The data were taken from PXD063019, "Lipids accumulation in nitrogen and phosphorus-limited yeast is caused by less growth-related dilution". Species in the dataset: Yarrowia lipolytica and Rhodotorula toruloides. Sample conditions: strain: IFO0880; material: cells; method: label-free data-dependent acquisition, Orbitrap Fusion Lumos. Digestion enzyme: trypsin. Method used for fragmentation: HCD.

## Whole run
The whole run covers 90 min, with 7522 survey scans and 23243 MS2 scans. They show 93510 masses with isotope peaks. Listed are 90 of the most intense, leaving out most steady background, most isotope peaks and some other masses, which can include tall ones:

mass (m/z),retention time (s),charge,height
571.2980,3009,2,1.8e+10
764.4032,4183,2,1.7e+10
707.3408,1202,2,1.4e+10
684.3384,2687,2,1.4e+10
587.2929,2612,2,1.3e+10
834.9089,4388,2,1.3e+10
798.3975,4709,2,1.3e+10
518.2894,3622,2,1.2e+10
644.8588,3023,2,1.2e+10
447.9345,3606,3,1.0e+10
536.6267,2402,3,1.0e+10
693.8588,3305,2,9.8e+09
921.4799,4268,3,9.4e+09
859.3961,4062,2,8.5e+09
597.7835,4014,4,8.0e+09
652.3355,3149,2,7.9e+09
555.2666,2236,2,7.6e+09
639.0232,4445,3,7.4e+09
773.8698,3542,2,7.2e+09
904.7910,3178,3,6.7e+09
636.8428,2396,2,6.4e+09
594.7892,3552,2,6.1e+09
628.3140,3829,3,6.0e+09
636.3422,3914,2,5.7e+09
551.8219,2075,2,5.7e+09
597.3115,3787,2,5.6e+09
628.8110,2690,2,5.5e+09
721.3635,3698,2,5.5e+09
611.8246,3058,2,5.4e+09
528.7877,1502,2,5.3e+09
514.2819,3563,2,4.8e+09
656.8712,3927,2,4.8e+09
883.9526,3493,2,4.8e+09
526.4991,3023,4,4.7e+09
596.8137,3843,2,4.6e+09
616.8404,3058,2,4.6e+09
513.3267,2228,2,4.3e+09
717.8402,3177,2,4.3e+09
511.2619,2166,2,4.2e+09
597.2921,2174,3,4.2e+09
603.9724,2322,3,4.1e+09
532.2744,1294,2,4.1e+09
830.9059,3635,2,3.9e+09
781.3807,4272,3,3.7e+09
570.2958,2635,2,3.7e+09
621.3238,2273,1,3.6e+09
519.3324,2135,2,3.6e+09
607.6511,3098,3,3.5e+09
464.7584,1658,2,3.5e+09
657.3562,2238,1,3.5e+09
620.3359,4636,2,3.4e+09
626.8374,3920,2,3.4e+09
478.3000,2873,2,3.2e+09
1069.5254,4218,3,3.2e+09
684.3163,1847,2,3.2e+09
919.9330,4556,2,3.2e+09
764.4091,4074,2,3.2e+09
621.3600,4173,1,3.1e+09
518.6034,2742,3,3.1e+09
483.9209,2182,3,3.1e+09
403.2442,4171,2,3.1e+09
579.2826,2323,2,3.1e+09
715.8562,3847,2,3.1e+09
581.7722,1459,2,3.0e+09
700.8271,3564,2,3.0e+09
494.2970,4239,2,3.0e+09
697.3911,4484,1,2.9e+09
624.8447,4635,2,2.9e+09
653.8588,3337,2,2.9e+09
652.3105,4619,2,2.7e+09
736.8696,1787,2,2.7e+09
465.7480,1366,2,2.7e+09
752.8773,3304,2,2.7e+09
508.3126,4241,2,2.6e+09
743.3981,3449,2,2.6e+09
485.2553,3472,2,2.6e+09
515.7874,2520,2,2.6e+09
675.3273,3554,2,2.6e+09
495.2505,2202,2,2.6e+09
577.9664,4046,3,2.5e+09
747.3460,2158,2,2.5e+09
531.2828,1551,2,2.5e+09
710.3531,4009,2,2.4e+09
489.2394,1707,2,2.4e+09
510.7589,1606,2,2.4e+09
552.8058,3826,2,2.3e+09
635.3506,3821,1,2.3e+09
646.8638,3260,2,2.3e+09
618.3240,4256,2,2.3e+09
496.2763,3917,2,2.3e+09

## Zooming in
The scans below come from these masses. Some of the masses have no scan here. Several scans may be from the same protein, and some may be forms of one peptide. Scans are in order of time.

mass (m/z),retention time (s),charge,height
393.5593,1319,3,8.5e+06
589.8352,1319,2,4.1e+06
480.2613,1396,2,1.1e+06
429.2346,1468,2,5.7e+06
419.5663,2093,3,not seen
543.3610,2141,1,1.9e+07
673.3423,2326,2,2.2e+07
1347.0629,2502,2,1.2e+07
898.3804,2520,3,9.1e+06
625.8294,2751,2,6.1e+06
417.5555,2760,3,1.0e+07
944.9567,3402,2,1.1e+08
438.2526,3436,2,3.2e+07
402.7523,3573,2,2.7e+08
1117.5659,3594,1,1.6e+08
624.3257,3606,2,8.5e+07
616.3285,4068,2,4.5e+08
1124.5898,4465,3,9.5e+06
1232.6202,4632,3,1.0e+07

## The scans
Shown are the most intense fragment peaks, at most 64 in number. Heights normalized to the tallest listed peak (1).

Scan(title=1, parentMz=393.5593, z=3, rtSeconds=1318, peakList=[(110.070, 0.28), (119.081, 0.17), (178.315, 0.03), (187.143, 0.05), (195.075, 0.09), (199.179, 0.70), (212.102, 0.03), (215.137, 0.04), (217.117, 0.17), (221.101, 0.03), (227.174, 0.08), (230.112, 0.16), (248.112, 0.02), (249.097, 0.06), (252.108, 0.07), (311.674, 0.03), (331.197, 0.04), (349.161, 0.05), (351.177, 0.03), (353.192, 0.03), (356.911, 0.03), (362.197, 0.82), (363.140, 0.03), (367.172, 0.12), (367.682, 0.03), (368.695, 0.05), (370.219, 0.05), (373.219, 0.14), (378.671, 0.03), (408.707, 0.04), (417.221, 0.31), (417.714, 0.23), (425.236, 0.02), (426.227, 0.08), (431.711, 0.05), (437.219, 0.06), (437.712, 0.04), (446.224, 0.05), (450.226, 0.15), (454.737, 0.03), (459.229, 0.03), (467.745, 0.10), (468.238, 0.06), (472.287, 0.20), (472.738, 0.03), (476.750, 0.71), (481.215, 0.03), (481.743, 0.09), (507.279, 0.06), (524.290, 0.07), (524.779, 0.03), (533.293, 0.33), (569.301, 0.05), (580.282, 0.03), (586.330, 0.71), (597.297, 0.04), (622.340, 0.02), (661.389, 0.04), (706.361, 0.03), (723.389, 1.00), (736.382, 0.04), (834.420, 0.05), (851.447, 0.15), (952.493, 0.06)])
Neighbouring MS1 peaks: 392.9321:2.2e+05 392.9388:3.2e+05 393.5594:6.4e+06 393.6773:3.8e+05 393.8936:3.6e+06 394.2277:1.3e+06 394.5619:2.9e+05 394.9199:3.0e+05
Ion assignments: y2 at 217.117, y3 at 373.219, y4 at 472.287, y5 at 586.330, y6 at 723.389, y6²⁺ at 362.197, y7 at 851.447, y7²⁺ at 426.227, y8 at 952.493, y8²⁺ at 476.750, y9²⁺ at 533.293, b2 at 227.174, y5-NH3 at 569.301, y6-NH3 at 706.361, y6-H2O²⁺ at 353.192, y7-NH3 at 834.420, y7-H2O²⁺ at 417.221, y7-NH3²⁺ at 417.714, y8-H2O²⁺ at 467.745, y8-NH3²⁺ at 468.238, y9-H2O²⁺ at 524.290, y9-NH3²⁺ at 524.779, a2 at 199.179, IT-CO internal at 187.143, TQ-H2O internal at 212.102, IT internal at 215.137, TQ internal at 230.112, HN internal at 252.108, TQH-H2O internal at 349.161, HNV internal at 351.177, TQH internal at 367.172, NVR internal at 370.219, TQHN internal at 481.215, HNVR internal at 507.279, imm. H at 110.070
ID: LITQHNVRPT
Confidence: 0.99
Protein: 5-demethoxyubiquinone hydroxylase, mitochondrial (FGENESH: predicted gene_8.303, A0A0K3CIW6)

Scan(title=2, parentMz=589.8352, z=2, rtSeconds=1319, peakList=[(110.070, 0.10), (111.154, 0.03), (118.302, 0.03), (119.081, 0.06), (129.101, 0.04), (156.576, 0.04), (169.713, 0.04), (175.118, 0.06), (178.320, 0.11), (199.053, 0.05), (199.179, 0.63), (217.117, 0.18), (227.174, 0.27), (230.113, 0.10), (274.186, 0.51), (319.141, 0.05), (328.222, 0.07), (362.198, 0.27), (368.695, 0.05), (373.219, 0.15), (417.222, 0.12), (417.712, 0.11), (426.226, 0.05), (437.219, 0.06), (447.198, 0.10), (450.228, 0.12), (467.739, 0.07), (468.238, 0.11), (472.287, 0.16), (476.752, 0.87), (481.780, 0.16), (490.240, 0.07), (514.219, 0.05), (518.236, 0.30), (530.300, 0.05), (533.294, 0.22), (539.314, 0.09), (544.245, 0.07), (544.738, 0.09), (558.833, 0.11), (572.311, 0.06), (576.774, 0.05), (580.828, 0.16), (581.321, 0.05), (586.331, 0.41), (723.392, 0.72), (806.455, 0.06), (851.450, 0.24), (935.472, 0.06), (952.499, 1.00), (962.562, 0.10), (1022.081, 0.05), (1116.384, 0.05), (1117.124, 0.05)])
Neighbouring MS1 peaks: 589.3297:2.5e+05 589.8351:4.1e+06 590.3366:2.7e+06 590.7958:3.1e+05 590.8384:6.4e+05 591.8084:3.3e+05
The same neutral mass as scan 1, at another charge and at about the same time. Recurring here: scan 1's y5, y6, y6²⁺, y7, y7²⁺, y8, y8²⁺ and y9²⁺.
Ion assignments: y2 at 217.117, y3 at 373.219, y4 at 472.287, y5 at 586.331, y6 at 723.392, y6²⁺ at 362.198, y7 at 851.450, y7²⁺ at 426.226, y8 at 952.499, y8²⁺ at 476.752, y9²⁺ at 533.294, b2 at 227.174, b3 at 328.222, b7 at 806.455, b8 at 962.562, b8²⁺ at 481.780, b9²⁺ at 530.300, y7-H2O²⁺ at 417.222, y7-NH3²⁺ at 417.712, y8-NH3 at 935.472, y8-H2O²⁺ at 467.739, y8-NH3²⁺ at 468.238, a2 at 199.179, precursor-H2O²⁺ at 580.828, precursor-NH3²⁺ at 581.321, TQ internal at 230.113, imm. H at 110.070
ID: LITQHNVRPT
Confidence: 0.99
Protein: 5-demethoxyubiquinone hydroxylase, mitochondrial (FGENESH: predicted gene_8.303, A0A0K3CIW6)

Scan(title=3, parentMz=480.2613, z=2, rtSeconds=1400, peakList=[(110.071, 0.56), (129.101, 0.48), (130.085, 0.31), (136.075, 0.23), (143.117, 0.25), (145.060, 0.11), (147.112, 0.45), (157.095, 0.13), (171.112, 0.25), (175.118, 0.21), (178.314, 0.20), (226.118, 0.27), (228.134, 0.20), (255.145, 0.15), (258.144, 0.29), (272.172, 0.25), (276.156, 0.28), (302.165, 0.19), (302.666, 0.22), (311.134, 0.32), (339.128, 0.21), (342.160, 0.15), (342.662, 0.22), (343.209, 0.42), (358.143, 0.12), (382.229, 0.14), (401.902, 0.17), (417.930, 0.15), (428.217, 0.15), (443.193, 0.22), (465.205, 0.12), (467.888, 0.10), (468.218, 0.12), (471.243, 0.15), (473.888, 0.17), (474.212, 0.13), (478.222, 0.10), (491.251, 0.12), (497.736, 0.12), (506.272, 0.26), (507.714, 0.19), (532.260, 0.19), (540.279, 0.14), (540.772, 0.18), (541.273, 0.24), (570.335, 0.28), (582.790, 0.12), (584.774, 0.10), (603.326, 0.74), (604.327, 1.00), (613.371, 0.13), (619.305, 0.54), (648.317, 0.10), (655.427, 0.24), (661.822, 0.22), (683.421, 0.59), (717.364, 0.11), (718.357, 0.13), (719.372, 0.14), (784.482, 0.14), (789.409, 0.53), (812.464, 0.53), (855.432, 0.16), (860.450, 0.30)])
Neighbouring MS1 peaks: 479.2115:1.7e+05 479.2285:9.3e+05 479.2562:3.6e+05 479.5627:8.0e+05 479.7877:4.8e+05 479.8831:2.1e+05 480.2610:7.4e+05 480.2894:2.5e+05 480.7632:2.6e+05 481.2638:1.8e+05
Ion assignments: y1 at 147.112, y2 at 276.156, y5 at 491.251, y7 at 619.305, y9 at 789.409, y10 at 860.450, b2 at 171.112, b3 at 228.134, y1-H2O at 129.101, y1-NH3 at 130.085, y2-H2O at 258.144, a2 at 143.117
ID: VAGLGAGSAEK
Confidence: 0.95
Protein: Proteophosphoglycan ppg4 (AAT19DRAFT_11230, A0A2S9ZXL9)

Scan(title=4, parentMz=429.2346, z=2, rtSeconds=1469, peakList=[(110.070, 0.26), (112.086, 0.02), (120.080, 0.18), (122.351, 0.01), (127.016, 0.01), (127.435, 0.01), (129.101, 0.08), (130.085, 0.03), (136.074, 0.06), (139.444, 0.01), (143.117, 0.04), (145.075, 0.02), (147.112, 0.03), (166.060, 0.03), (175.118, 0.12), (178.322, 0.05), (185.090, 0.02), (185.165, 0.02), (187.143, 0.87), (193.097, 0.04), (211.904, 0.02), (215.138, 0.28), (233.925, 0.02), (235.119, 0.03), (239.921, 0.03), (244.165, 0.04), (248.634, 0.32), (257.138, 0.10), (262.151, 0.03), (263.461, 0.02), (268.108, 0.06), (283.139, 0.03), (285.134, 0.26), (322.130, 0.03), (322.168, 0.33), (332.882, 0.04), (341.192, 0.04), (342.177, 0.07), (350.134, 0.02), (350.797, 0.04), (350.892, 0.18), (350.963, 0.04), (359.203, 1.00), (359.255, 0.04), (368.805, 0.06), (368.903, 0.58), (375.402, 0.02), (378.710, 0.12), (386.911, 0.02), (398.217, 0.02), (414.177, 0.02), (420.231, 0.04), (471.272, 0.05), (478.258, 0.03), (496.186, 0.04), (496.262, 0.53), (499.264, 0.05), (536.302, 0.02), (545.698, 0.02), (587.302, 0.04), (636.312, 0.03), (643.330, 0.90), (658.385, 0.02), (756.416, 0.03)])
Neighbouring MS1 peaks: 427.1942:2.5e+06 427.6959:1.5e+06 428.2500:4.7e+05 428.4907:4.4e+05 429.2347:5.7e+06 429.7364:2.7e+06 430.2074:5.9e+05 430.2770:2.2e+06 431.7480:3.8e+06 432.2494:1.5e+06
Ion assignments: y1 at 175.118, y2 at 262.151, y3 at 359.203, y4 at 496.262, y4²⁺ at 248.634, y5 at 643.330, y5²⁺ at 322.168, y6 at 756.416, y6²⁺ at 378.710, b2 at 215.138, b4 at 499.264, b6²⁺ at 342.177, y3-H2O at 341.192, a2 at 187.143, a4 at 471.272, precursor-H2O²⁺ at 420.231, PS internal at 185.090, HP internal at 235.119, FH-CO internal at 257.138, FH internal at 285.134, LFH internal at 398.217, imm. H at 110.070, imm. R-NH3 at 112.086, imm. F at 120.080
ID: TLFHPSR
Confidence: 0.99
Protein: Proteophosphoglycan ppg4 (FGENESH: predicted gene_1.740, A0A0K3C5E0)

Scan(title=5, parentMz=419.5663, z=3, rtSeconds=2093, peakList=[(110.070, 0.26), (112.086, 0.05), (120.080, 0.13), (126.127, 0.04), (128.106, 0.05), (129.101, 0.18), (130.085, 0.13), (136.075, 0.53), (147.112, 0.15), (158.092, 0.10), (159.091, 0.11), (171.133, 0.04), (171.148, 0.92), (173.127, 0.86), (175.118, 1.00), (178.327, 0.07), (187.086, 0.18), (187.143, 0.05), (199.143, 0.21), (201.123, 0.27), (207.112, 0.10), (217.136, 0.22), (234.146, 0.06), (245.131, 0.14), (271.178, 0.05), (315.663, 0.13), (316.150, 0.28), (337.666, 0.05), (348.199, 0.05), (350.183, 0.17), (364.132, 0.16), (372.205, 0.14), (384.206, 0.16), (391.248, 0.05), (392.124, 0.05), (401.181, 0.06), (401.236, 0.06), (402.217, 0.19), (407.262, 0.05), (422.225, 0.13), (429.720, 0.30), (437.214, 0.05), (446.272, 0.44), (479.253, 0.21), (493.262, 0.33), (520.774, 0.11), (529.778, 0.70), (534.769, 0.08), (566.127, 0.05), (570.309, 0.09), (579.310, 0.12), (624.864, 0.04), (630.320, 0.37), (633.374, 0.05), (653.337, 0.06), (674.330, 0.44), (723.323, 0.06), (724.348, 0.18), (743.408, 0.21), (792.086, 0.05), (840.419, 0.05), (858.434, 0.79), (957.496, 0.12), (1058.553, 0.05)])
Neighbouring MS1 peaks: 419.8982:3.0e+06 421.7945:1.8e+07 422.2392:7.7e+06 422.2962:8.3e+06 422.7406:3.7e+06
Ion assignments: y1 at 147.112, y2 at 234.146, y4 at 422.225, y5 at 493.262, y6 at 630.320, y6²⁺ at 315.663, y7 at 743.408, y7²⁺ at 372.205, y8 at 858.434, y8²⁺ at 429.720, y9 at 957.496, y9²⁺ at 479.253, y10 at 1058.553, y10²⁺ at 529.778, y11²⁺ at 579.310, b2 at 199.143, y1-H2O at 129.101, y1-NH3 at 130.085, y8-H2O at 840.419, y10-H2O²⁺ at 520.774, y11-H2O²⁺ at 570.309, a2 at 171.148, VT-CO internal at 173.127, VT internal at 201.123, TVD internal at 316.150, DLHA internal at 437.214, imm. H at 110.070
ID: VVTVDLHASTSK
Confidence: 0.99
Protein: CLASP N-terminal domain-containing protein (FGENESH: predicted gene_1.386, A0A0K3C7R7)

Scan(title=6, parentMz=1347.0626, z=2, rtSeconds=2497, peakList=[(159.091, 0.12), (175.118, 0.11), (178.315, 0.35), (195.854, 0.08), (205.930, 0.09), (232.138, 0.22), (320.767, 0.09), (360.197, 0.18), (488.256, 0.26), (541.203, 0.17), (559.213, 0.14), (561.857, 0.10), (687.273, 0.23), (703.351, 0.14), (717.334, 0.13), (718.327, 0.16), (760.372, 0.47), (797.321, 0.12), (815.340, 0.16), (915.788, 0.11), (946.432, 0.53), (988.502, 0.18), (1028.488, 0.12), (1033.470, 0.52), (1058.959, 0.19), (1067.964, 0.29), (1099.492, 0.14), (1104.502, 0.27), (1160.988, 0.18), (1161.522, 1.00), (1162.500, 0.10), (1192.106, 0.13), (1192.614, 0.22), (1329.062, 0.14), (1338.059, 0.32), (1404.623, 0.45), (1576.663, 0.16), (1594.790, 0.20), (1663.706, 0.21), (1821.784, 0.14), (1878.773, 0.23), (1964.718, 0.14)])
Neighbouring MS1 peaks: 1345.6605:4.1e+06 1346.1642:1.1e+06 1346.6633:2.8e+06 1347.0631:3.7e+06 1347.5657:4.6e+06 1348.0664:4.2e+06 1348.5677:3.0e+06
Ion assignments: y1 at 175.118, y2 at 232.138, y3 at 360.197, y4 at 488.256, y6 at 703.351, y7 at 760.372, y9 at 946.432, y10 at 1033.470, y11 at 1104.502, y12 at 1161.522, y14 at 1404.623, y16 at 1576.663, y17 at 1663.706, y19 at 1821.784, y20 at 1878.773, y22²⁺ at 1067.964, y23²⁺ at 1160.988, b5 at 559.213, b6 at 687.273, b7 at 815.340, y22-H2O²⁺ at 1058.959, b5-H2O at 541.203, b7-H2O at 797.321, precursor-H2O²⁺ at 1338.059, imm. W at 159.091
ID: EGDAWQQGGTSGDGWGASGEGSQQQGR
Confidence: 0.99
Protein: BY PROTMAP: gi|647395139|emb|CDR36340.1| RHTO0S02e00650g1_1 [Rhodosporidium toruloides] (FGENESH: predicted gene_17.187, A0A0K3CR44)

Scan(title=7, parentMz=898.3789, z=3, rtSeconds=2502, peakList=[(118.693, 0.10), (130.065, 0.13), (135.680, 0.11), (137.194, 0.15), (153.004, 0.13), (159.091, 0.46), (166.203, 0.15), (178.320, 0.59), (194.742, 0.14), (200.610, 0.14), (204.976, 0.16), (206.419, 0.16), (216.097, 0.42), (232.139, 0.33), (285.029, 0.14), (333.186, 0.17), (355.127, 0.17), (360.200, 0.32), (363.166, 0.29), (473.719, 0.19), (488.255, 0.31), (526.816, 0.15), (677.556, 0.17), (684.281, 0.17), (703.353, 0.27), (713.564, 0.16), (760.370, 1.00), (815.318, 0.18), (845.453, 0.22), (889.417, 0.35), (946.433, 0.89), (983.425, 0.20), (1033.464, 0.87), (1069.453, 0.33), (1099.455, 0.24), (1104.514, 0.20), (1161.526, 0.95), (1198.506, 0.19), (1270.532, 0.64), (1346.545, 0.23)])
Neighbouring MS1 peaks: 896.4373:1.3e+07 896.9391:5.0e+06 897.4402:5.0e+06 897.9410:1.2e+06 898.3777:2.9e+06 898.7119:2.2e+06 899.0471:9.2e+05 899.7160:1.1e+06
Same neutral mass as scan 6, at another charge and at about the same time. Recurring here: scan 6's y3, y4, y6, y7, y9, y10, y11 and y12.
Ion assignments: y2 at 232.139, y3 at 360.200, y4 at 488.255, y6 at 703.353, y7 at 760.370, y8 at 889.417, y9 at 946.433, y9²⁺ at 473.719, y10 at 1033.464, y11 at 1104.514, y12 at 1161.526, b7 at 815.318, b14 at 1346.545, b4-H2O at 355.127, b11-H2O at 1099.455, SQ internal at 216.097, imm. W at 159.091
ID: EGDAWQQGGTSGDGWGASGEGSQQQGR
Confidence: 0.90
Protein: BY PROTMAP: gi|647395139|emb|CDR36340.1| RHTO0S02e00650g1_1 [Rhodosporidium toruloides] (FGENESH: predicted gene_17.187, A0A0K3CR44)

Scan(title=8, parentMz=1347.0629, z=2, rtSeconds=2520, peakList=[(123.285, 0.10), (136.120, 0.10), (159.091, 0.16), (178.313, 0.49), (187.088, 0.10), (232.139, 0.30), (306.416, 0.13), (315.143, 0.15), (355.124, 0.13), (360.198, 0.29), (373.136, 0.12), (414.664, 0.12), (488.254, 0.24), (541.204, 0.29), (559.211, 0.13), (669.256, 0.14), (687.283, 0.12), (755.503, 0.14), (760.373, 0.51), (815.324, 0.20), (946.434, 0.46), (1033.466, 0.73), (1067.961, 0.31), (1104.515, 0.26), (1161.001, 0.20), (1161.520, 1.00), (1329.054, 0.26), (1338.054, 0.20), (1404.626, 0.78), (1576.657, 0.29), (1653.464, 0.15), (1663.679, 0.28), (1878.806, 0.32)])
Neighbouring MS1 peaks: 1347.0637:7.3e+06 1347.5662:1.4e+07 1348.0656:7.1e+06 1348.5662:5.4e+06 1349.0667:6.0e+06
Same precursor as scan 6 and at about the same time. The peaks in common include scan 6's y11, y12, y14, y16, y17, y20, y22²⁺ and y23²⁺.
Ion assignments: y2 at 232.139, y3 at 360.198, y4 at 488.254, y7 at 760.373, y9 at 946.434, y10 at 1033.466, y11 at 1104.515, y12 at 1161.520, y14 at 1404.626, y16 at 1576.657, y17 at 1663.679, y20 at 1878.806, y22²⁺ at 1067.961, y23²⁺ at 1161.001, b4 at 373.136, b5 at 559.211, b6 at 687.283, b7 at 815.324, b4-H2O at 355.124, b5-H2O at 541.204, b6-H2O at 669.256, precursor-H2O²⁺ at 1338.054, WQ internal at 315.143, imm. W at 159.091
ID: EGDAWQQGGTSGDGWGASGEGSQQQGR
Confidence: 0.99
Protein: BY PROTMAP: gi|647395139|emb|CDR36340.1| RHTO0S02e00650g1_1 [Rhodosporidium toruloides] (FGENESH: predicted gene_17.187, A0A0K3CR44)

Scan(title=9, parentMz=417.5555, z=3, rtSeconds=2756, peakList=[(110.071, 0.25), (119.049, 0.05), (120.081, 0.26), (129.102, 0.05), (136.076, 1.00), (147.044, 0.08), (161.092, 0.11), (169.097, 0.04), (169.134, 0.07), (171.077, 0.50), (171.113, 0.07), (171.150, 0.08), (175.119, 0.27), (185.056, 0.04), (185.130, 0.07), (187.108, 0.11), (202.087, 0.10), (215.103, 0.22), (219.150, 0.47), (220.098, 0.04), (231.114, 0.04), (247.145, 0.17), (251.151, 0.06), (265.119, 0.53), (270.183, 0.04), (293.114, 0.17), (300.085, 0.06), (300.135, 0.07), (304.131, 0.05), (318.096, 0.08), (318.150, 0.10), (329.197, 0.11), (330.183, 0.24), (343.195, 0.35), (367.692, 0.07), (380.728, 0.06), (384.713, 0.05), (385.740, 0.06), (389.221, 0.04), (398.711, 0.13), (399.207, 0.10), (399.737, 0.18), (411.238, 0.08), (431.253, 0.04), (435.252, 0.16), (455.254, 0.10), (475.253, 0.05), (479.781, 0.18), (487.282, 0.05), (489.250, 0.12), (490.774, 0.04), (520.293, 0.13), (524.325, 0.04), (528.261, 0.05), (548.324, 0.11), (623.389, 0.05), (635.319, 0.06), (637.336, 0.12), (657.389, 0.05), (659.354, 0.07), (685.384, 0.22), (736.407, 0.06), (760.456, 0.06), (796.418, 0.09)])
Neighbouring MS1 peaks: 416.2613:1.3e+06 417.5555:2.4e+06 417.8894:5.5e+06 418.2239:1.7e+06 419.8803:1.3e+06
Ion assignments: y2 at 161.092, y4 at 411.238, y5 at 524.325, y6 at 623.389, y7 at 760.456, y7²⁺ at 380.728, y8²⁺ at 431.253, y9²⁺ at 479.781, b2 at 293.114, b8²⁺ at 489.250, a2 at 265.119, HVIH internal at 487.282, PTHVI internal at 548.324, PTHVIH internal at 685.384, imm. H at 110.071, imm. Y at 136.076
ID: YEPTHVIHLAA
Confidence: 0.99
Protein: GDP-L-fucose synthase (FGENESH: predicted gene_10.264, A0A0K3CQT2)

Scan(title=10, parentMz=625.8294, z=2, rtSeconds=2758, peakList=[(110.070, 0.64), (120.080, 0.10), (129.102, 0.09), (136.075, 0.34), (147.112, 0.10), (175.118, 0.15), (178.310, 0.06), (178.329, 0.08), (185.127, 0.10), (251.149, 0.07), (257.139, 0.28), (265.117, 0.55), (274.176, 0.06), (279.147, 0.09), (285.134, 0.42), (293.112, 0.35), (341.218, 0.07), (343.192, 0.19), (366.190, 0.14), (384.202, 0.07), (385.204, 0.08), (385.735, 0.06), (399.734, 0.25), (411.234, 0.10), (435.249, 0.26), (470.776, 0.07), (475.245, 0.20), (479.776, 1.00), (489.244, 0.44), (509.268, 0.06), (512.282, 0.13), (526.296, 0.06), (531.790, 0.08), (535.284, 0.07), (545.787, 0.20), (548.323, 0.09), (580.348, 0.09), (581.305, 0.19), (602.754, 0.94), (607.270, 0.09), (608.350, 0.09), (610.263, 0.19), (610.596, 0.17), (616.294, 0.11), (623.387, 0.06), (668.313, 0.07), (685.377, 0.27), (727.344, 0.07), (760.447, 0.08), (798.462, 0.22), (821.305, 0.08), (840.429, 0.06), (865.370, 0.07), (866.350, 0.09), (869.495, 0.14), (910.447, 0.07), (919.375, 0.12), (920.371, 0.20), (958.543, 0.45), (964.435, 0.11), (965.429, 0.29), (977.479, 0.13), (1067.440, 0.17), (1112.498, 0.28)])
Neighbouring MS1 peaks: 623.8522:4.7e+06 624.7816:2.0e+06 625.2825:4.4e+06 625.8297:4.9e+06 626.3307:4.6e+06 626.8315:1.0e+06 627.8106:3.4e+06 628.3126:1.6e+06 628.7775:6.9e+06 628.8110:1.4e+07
The same neutral mass as scan 9, at another charge and at about the same time. The peaks in common include scan 9's b2, b8²⁺, y4, y6, y7 and y9²⁺.
Ion assignments: y3 at 274.176, y4 at 411.234, y6 at 623.387, y7 at 760.447, y9 at 958.543, y9²⁺ at 479.776, b2 at 293.112, b6 at 727.344, b7 at 840.429, b8 at 977.479, b8²⁺ at 489.244, b9²⁺ at 545.787, b10²⁺ at 581.305, y9-H2O²⁺ at 470.776, b5-H2O at 610.263, a2 at 265.117, LA internal at 185.127, IH internal at 251.149, PTHVIH internal at 685.377, imm. H at 110.070, imm. Y at 136.075
ID: YEPTHVIHLAA
Confidence: 0.99
Protein: GDP-L-fucose synthase (FGENESH: predicted gene_10.264, A0A0K3CQT2)

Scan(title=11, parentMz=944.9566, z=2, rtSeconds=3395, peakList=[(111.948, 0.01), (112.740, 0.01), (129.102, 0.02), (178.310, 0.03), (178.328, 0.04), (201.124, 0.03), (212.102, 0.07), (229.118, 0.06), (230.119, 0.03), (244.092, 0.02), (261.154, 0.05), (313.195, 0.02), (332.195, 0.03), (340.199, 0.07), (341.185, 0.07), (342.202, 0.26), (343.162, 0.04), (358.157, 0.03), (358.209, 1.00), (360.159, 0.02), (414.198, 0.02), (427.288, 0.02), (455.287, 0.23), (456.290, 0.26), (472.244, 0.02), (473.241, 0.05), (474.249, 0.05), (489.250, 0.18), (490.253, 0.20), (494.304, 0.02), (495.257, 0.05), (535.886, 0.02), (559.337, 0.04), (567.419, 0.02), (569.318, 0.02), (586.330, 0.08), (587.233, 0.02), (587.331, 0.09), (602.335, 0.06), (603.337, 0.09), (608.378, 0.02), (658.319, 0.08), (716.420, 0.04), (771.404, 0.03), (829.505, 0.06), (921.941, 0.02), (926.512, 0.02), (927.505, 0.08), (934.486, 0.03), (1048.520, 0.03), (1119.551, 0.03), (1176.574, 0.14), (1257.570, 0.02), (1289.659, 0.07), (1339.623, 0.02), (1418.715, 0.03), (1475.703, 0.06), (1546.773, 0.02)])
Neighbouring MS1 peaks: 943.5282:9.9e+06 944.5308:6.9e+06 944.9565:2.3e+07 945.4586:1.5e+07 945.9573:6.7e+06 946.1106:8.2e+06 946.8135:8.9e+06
Ion assignments: y3 at 332.195, y4 at 495.257, y5 at 658.319, y6 at 771.404, y8 at 1048.520, y9 at 1119.551, y10 at 1176.574, y11 at 1289.659, y12 at 1418.715, y13 at 1475.703, y14 at 1546.773, b3 at 343.162, b4 at 414.198, y1-H2O at 129.102
ID: VDQAGELGANYIYYGQK
Confidence: 0.90
Protein: 5-demethoxyubiquinone hydroxylase, mitochondrial (FGENESH: predicted gene_8.303, A0A0K3CIW6)

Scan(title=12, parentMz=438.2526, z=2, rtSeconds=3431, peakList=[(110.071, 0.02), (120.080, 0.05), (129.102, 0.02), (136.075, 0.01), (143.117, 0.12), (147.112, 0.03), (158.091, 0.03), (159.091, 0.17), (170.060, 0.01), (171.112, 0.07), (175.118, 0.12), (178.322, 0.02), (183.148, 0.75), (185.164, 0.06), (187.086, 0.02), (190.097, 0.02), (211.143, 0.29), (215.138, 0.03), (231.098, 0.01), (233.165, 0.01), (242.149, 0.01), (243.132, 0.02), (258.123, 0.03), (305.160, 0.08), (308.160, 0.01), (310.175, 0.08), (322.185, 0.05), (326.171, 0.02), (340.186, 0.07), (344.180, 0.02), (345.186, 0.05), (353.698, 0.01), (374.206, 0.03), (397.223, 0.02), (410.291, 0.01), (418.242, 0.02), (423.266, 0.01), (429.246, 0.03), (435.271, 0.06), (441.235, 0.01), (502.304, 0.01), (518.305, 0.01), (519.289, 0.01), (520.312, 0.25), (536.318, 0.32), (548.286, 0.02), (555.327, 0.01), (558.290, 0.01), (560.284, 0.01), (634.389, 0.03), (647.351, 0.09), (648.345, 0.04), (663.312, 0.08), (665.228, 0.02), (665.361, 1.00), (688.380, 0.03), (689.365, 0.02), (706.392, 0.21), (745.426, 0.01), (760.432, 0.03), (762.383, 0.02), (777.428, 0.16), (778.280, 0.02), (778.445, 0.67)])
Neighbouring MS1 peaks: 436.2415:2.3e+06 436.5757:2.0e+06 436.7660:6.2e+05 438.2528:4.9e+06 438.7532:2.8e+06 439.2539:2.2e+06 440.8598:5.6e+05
Ion assignments: y1 at 175.118, y2 at 322.185, y3 at 435.271, y4 at 536.318, y5 at 665.361, y6 at 778.445, b2 at 211.143, b3 at 340.186, b4 at 441.235, y1-NH3 at 158.091, y2-NH3 at 305.160, y3-NH3 at 418.242, y4-H2O at 518.305, y4-NH3 at 519.289, y5-H2O at 647.351, y6-H2O at 760.432, a2 at 183.148, precursor-H2O²⁺ at 429.246, TL internal at 215.138, ET internal at 231.098, LE internal at 243.132, LET-H2O internal at 326.171, LET internal at 344.180, imm. F at 120.080
ID: PLETLFR
Confidence: 0.99
Protein: Proteophosphoglycan ppg4 (FGENESH: predicted gene_1.740, A0A0K3C5E0)

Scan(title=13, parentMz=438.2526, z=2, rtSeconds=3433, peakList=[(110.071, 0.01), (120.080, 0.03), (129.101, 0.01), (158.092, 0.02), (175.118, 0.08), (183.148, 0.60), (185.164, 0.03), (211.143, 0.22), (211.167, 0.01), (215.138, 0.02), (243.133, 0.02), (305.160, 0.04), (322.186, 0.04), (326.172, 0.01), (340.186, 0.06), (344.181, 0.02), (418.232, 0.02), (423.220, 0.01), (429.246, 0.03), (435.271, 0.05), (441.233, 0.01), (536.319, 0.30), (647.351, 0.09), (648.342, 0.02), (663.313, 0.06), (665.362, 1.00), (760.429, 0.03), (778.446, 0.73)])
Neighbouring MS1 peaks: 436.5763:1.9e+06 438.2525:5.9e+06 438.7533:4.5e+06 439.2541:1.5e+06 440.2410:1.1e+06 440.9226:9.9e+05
Same precursor as scan 12 and at about the same time. The peaks in common include that scan's b3, b4, y1, y2, y3, y4, y5 and y6.
Ion assignments: y1 at 175.118, y2 at 322.186, y3 at 435.271, y4 at 536.319, y5 at 665.362, y6 at 778.446, b2 at 211.143, b3 at 340.186, b4 at 441.233, y1-NH3 at 158.092, y2-NH3 at 305.160, y5-H2O at 647.351, y5-NH3 at 648.342, y6-H2O at 760.429, b4-H2O at 423.220, a2 at 183.148, precursor-H2O²⁺ at 429.246, TL internal at 215.138, LE internal at 243.133, LET-H2O internal at 326.172, LET internal at 344.181, imm. F at 120.080
ID: PLETLFR
Confidence: 0.99
Protein: Proteophosphoglycan ppg4 (FGENESH: predicted gene_1.740, A0A0K3C5E0)

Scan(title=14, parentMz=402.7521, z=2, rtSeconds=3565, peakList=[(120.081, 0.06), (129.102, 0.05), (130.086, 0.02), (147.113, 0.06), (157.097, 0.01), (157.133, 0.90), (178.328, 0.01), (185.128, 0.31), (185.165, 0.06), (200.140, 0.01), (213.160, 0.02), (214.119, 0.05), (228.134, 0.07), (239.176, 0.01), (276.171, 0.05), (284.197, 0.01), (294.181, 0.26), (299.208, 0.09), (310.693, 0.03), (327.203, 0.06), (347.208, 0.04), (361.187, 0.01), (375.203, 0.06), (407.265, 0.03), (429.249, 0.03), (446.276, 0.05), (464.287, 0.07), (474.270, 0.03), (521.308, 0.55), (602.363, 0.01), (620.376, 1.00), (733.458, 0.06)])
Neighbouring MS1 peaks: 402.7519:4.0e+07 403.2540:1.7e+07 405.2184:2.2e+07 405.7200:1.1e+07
Ion assignments: y1 at 147.113, y2 at 294.181, y3 at 407.265, y4 at 464.287, y5 at 521.308, y6 at 620.376, y6²⁺ at 310.693, y7 at 733.458, b2 at 185.128, b3 at 284.197, y1-H2O at 129.102, y1-NH3 at 130.086, y2-H2O at 276.171, y4-H2O at 446.276, a2 at 157.133, VG internal at 157.097, LV-CO internal at 185.165, LV internal at 213.160, VGG internal at 214.119, GGL internal at 228.134, LVGG internal at 327.203, GGLF internal at 375.203, imm. F at 120.081
ID: ALVGGLFK
Confidence: 0.99
Protein: GDP-L-fucose synthase (FGENESH: predicted gene_10.264, A0A0K3CQT2)

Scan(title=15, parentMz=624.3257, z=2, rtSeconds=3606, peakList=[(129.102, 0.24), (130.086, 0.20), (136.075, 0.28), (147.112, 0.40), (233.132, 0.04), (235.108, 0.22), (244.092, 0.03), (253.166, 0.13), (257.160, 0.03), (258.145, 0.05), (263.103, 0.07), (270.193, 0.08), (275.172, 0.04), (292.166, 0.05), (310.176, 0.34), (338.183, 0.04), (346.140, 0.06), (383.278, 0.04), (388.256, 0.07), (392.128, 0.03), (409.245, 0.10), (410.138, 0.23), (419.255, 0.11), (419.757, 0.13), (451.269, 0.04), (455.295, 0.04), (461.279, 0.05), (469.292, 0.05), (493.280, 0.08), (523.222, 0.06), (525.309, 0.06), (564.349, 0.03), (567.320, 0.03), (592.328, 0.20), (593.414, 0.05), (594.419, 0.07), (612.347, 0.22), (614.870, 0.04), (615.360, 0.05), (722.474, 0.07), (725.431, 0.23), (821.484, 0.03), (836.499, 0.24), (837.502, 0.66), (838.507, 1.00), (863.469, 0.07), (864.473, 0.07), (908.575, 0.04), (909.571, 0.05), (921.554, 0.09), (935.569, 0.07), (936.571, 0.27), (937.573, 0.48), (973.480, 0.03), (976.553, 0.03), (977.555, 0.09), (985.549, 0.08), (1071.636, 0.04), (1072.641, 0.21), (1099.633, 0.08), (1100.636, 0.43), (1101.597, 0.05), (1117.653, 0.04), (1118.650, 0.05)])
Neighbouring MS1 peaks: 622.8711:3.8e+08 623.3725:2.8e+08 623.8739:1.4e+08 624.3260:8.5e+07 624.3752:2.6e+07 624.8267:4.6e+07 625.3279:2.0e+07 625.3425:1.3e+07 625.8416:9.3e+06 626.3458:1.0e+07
Ion assignments: y1 at 147.112, y2 at 275.172, y3 at 388.256, y4 at 525.309, y5 at 612.347, y6 at 725.431, y7 at 838.507, y7²⁺ at 419.757, y8 at 985.549, y8²⁺ at 493.280, b2 at 263.103, b3 at 410.138, b4 at 523.222, b8 at 973.480, y1-H2O at 129.102, y1-NH3 at 130.086, y2-H2O at 257.160, y2-NH3 at 258.145, y7-NH3 at 821.484, y8-CH4SO at 921.554, y8-CH4SO²⁺ at 461.279, b3-CH4SO at 346.140, b3-H2O at 392.128, a2 at 235.108, precursor-CH4SO²⁺ at 592.328, LSH internal at 338.183, LLSH internal at 451.269
ID: DFM(ox)LLSHLQK
Confidence: 0.99
Protein: Nucleolar protein 2 (FGENESH: predicted gene_17.93, A0A0K3CP38)

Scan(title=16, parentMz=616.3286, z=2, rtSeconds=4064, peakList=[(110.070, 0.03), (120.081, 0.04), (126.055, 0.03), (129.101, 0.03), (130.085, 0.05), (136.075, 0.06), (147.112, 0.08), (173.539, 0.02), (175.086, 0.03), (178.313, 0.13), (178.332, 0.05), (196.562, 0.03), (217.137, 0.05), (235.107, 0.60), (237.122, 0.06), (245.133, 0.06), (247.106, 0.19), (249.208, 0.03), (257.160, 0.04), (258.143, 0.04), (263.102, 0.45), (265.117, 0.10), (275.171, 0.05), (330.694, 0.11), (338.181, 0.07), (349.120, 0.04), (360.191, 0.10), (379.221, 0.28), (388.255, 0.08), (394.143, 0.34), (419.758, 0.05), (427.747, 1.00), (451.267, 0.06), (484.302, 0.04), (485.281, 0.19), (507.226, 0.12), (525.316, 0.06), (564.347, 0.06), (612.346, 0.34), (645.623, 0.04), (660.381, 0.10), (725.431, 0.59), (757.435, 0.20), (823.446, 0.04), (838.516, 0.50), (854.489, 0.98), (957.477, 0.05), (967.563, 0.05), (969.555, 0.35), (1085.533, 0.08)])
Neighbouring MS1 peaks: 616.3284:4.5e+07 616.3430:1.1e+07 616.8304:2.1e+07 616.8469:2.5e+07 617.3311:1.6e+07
Compared with scan 15, this peptide measures about 15.99 Da lighter. The peaks in common include that scan's y1, y2, y3, y4, y5, y6, y7 and y7²⁺. Moved by the same mass, divided by the ion's charge: scan 15's b3 to 394.143, b4 to 507.226, b8 to 957.477, y8 to 969.555, y8²⁺ to 485.281.
Ion assignments: y1 at 147.112, y2 at 275.171, y3 at 388.255, y4 at 525.316, y5 at 612.346, y6 at 725.431, y7 at 838.516, y7²⁺ at 419.758, y8 at 969.555, y8²⁺ at 485.281, b2 at 263.102, b3 at 394.143, b4 at 507.226, b8 at 957.477, b9 at 1085.533, y1-H2O at 129.101, y1-NH3 at 130.085, y2-H2O at 257.160, y2-NH3 at 258.143, a2 at 235.107, ML-CO internal at 217.137, ML internal at 245.133, LSH internal at 338.181, LLSH internal at 451.267, imm. H at 110.070, imm. F at 120.081
ID: DFMLLSHLQK
Confidence: 0.99
Protein: Nucleolar protein 2 (FGENESH: predicted gene_17.93, A0A0K3CP38)

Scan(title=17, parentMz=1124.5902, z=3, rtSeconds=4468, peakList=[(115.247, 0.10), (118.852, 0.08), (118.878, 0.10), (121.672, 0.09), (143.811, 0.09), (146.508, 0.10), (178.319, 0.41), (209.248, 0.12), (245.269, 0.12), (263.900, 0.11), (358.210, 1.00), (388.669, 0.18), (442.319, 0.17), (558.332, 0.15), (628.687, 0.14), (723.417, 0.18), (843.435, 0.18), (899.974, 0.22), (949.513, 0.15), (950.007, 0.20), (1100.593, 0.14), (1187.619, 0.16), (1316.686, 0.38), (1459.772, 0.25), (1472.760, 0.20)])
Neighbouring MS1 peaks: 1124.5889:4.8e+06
Ion assignments: y4 at 358.210, y6 at 558.332, y12 at 1100.593, y13 at 1187.619, y14 at 1316.686, y16 at 1472.760, b7 at 723.417, b15 at 1459.772, b17²⁺ at 843.435, b18²⁺ at 899.974, b19²⁺ at 949.513, b19²⁺+i at 950.007
ID: RLGLPADGPPVAGEEPELVGVESPTSGTVSIPGGK selected as M+2
Confidence: 0.90
Protein: Proteophosphoglycan ppg4 (AAT19DRAFT_11230, A0A2S9ZXL9)

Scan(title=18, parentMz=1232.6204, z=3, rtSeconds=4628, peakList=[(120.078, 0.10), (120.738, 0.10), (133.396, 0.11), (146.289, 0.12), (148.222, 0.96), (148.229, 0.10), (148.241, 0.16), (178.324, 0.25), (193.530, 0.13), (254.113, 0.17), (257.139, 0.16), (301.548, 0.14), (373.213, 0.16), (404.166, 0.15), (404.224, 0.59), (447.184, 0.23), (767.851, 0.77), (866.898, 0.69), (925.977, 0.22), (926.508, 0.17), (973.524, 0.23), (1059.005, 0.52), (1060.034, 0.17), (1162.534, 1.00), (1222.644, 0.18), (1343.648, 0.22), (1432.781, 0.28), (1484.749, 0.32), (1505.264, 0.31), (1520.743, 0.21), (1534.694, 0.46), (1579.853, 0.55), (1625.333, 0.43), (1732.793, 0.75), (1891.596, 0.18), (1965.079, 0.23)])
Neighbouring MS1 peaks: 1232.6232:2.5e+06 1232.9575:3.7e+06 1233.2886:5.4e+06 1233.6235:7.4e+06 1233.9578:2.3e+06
Ion assignments: y4 at 404.224, y12 at 1162.534, y16 at 1534.694, y16²⁺ at 767.851, y18 at 1732.793, y18²⁺ at 866.898, y22²⁺ at 1059.005, y29²⁺ at 1484.749, y32²⁺ at 1625.333, b5 at 447.184, b12 at 1222.644, b14 at 1432.781, b15 at 1579.853, b18²⁺ at 925.977, b19-H2O²⁺ at 973.524, imm. F at 120.078
ID: SSSNAPLAPLRQPLFPSSLPTPSSTPSSTSPSN(deam)GATR
Confidence: 0.85
Protein: Uncharacterized protein (FGENESH: predicted gene_2.483, A0A0K3C995)

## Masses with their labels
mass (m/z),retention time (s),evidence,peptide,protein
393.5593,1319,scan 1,LITQHNVRPT,"5-demethoxyubiquinone hydroxylase, mitochondrial (A0A0K3CIW6)"
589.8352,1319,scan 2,LITQHNVRPT,"5-demethoxyubiquinone hydroxylase, mitochondrial (A0A0K3CIW6)"
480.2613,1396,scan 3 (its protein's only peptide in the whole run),VAGLGAGSAEK,Proteophosphoglycan ppg4 (A0A2S9ZXL9) (rests on one peptide)
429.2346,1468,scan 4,TLFHPSR,Proteophosphoglycan ppg4 (A0A0K3C5E0)
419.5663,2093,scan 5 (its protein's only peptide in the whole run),VVTVDLHASTSK,CLASP N-terminal domain-containing protein (A0A0K3C7R7) (rests on one peptide)
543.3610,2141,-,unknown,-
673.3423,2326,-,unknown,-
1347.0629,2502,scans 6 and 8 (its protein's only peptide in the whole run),EGDAWQQGGTSGDGWGASGEGSQQQGR,BY PROTMAP: gi|647395139|emb|CDR36340.1| RHTO0S02e00650g1_1 [Rhodosporidium toruloides] (A0A0K3CR44) (rests on one peptide)
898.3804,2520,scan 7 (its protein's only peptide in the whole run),EGDAWQQGGTSGDGWGASGEGSQQQGR,BY PROTMAP: gi|647395139|emb|CDR36340.1| RHTO0S02e00650g1_1 [Rhodosporidium toruloides] (A0A0K3CR44) (rests on one peptide)
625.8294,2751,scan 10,YEPTHVIHLAA,GDP-L-fucose synthase (A0A0K3CQT2)
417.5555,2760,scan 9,YEPTHVIHLAA,GDP-L-fucose synthase (A0A0K3CQT2)
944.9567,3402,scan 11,VDQAGELGANYIYYGQK,"5-demethoxyubiquinone hydroxylase, mitochondrial (A0A0K3CIW6)"
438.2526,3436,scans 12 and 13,PLETLFR,Proteophosphoglycan ppg4 (A0A0K3C5E0)
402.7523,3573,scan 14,ALVGGLFK,GDP-L-fucose synthase (A0A0K3CQT2)
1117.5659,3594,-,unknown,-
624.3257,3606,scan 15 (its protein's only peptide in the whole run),DFM(ox)LLSHLQK,Nucleolar protein 2 (A0A0K3CP38) (rests on one peptide)
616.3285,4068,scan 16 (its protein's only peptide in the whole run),DFMLLSHLQK,Nucleolar protein 2 (A0A0K3CP38) (rests on one peptide)
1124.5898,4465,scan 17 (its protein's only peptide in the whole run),RLGLPADGPPVAGEEPELVGVESPTSGTVSIPGGK selected as M+2,Proteophosphoglycan ppg4 (A0A2S9ZXL9) (rests on one peptide)
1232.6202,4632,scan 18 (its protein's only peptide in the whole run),SSSNAPLAPLRQPLFPSSLPTPSSTPSSTSPSN(deam)GATR,Uncharacterized protein (A0A0K3C995) (rests on one peptide)

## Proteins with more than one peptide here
- Scans 1, 2 and 11: 2 peptides of 5-demethoxyubiquinone hydroxylase, mitochondrial (FGENESH: predicted gene_8.303, A0A0K3CIW6). These scans cover residues 93-109 and 141-150 of its 260 residues.
- Scans 3 and 17: 2 peptides of Proteophosphoglycan ppg4 (AAT19DRAFT_11230, A0A2S9ZXL9). These scans cover residues 70-104 and 477-487 of its 724 residues.
- Scans 4, 12 and 13: 2 peptides of Proteophosphoglycan ppg4 (FGENESH: predicted gene_1.740, A0A0K3C5E0). These scans cover residues 314-320 and 356-362 of its 821 residues.
- Scans 9, 10 and 14: 2 peptides of GDP-L-fucose synthase (FGENESH: predicted gene_10.264, A0A0K3CQT2). These scans cover residues 66-83 of its 333 residues.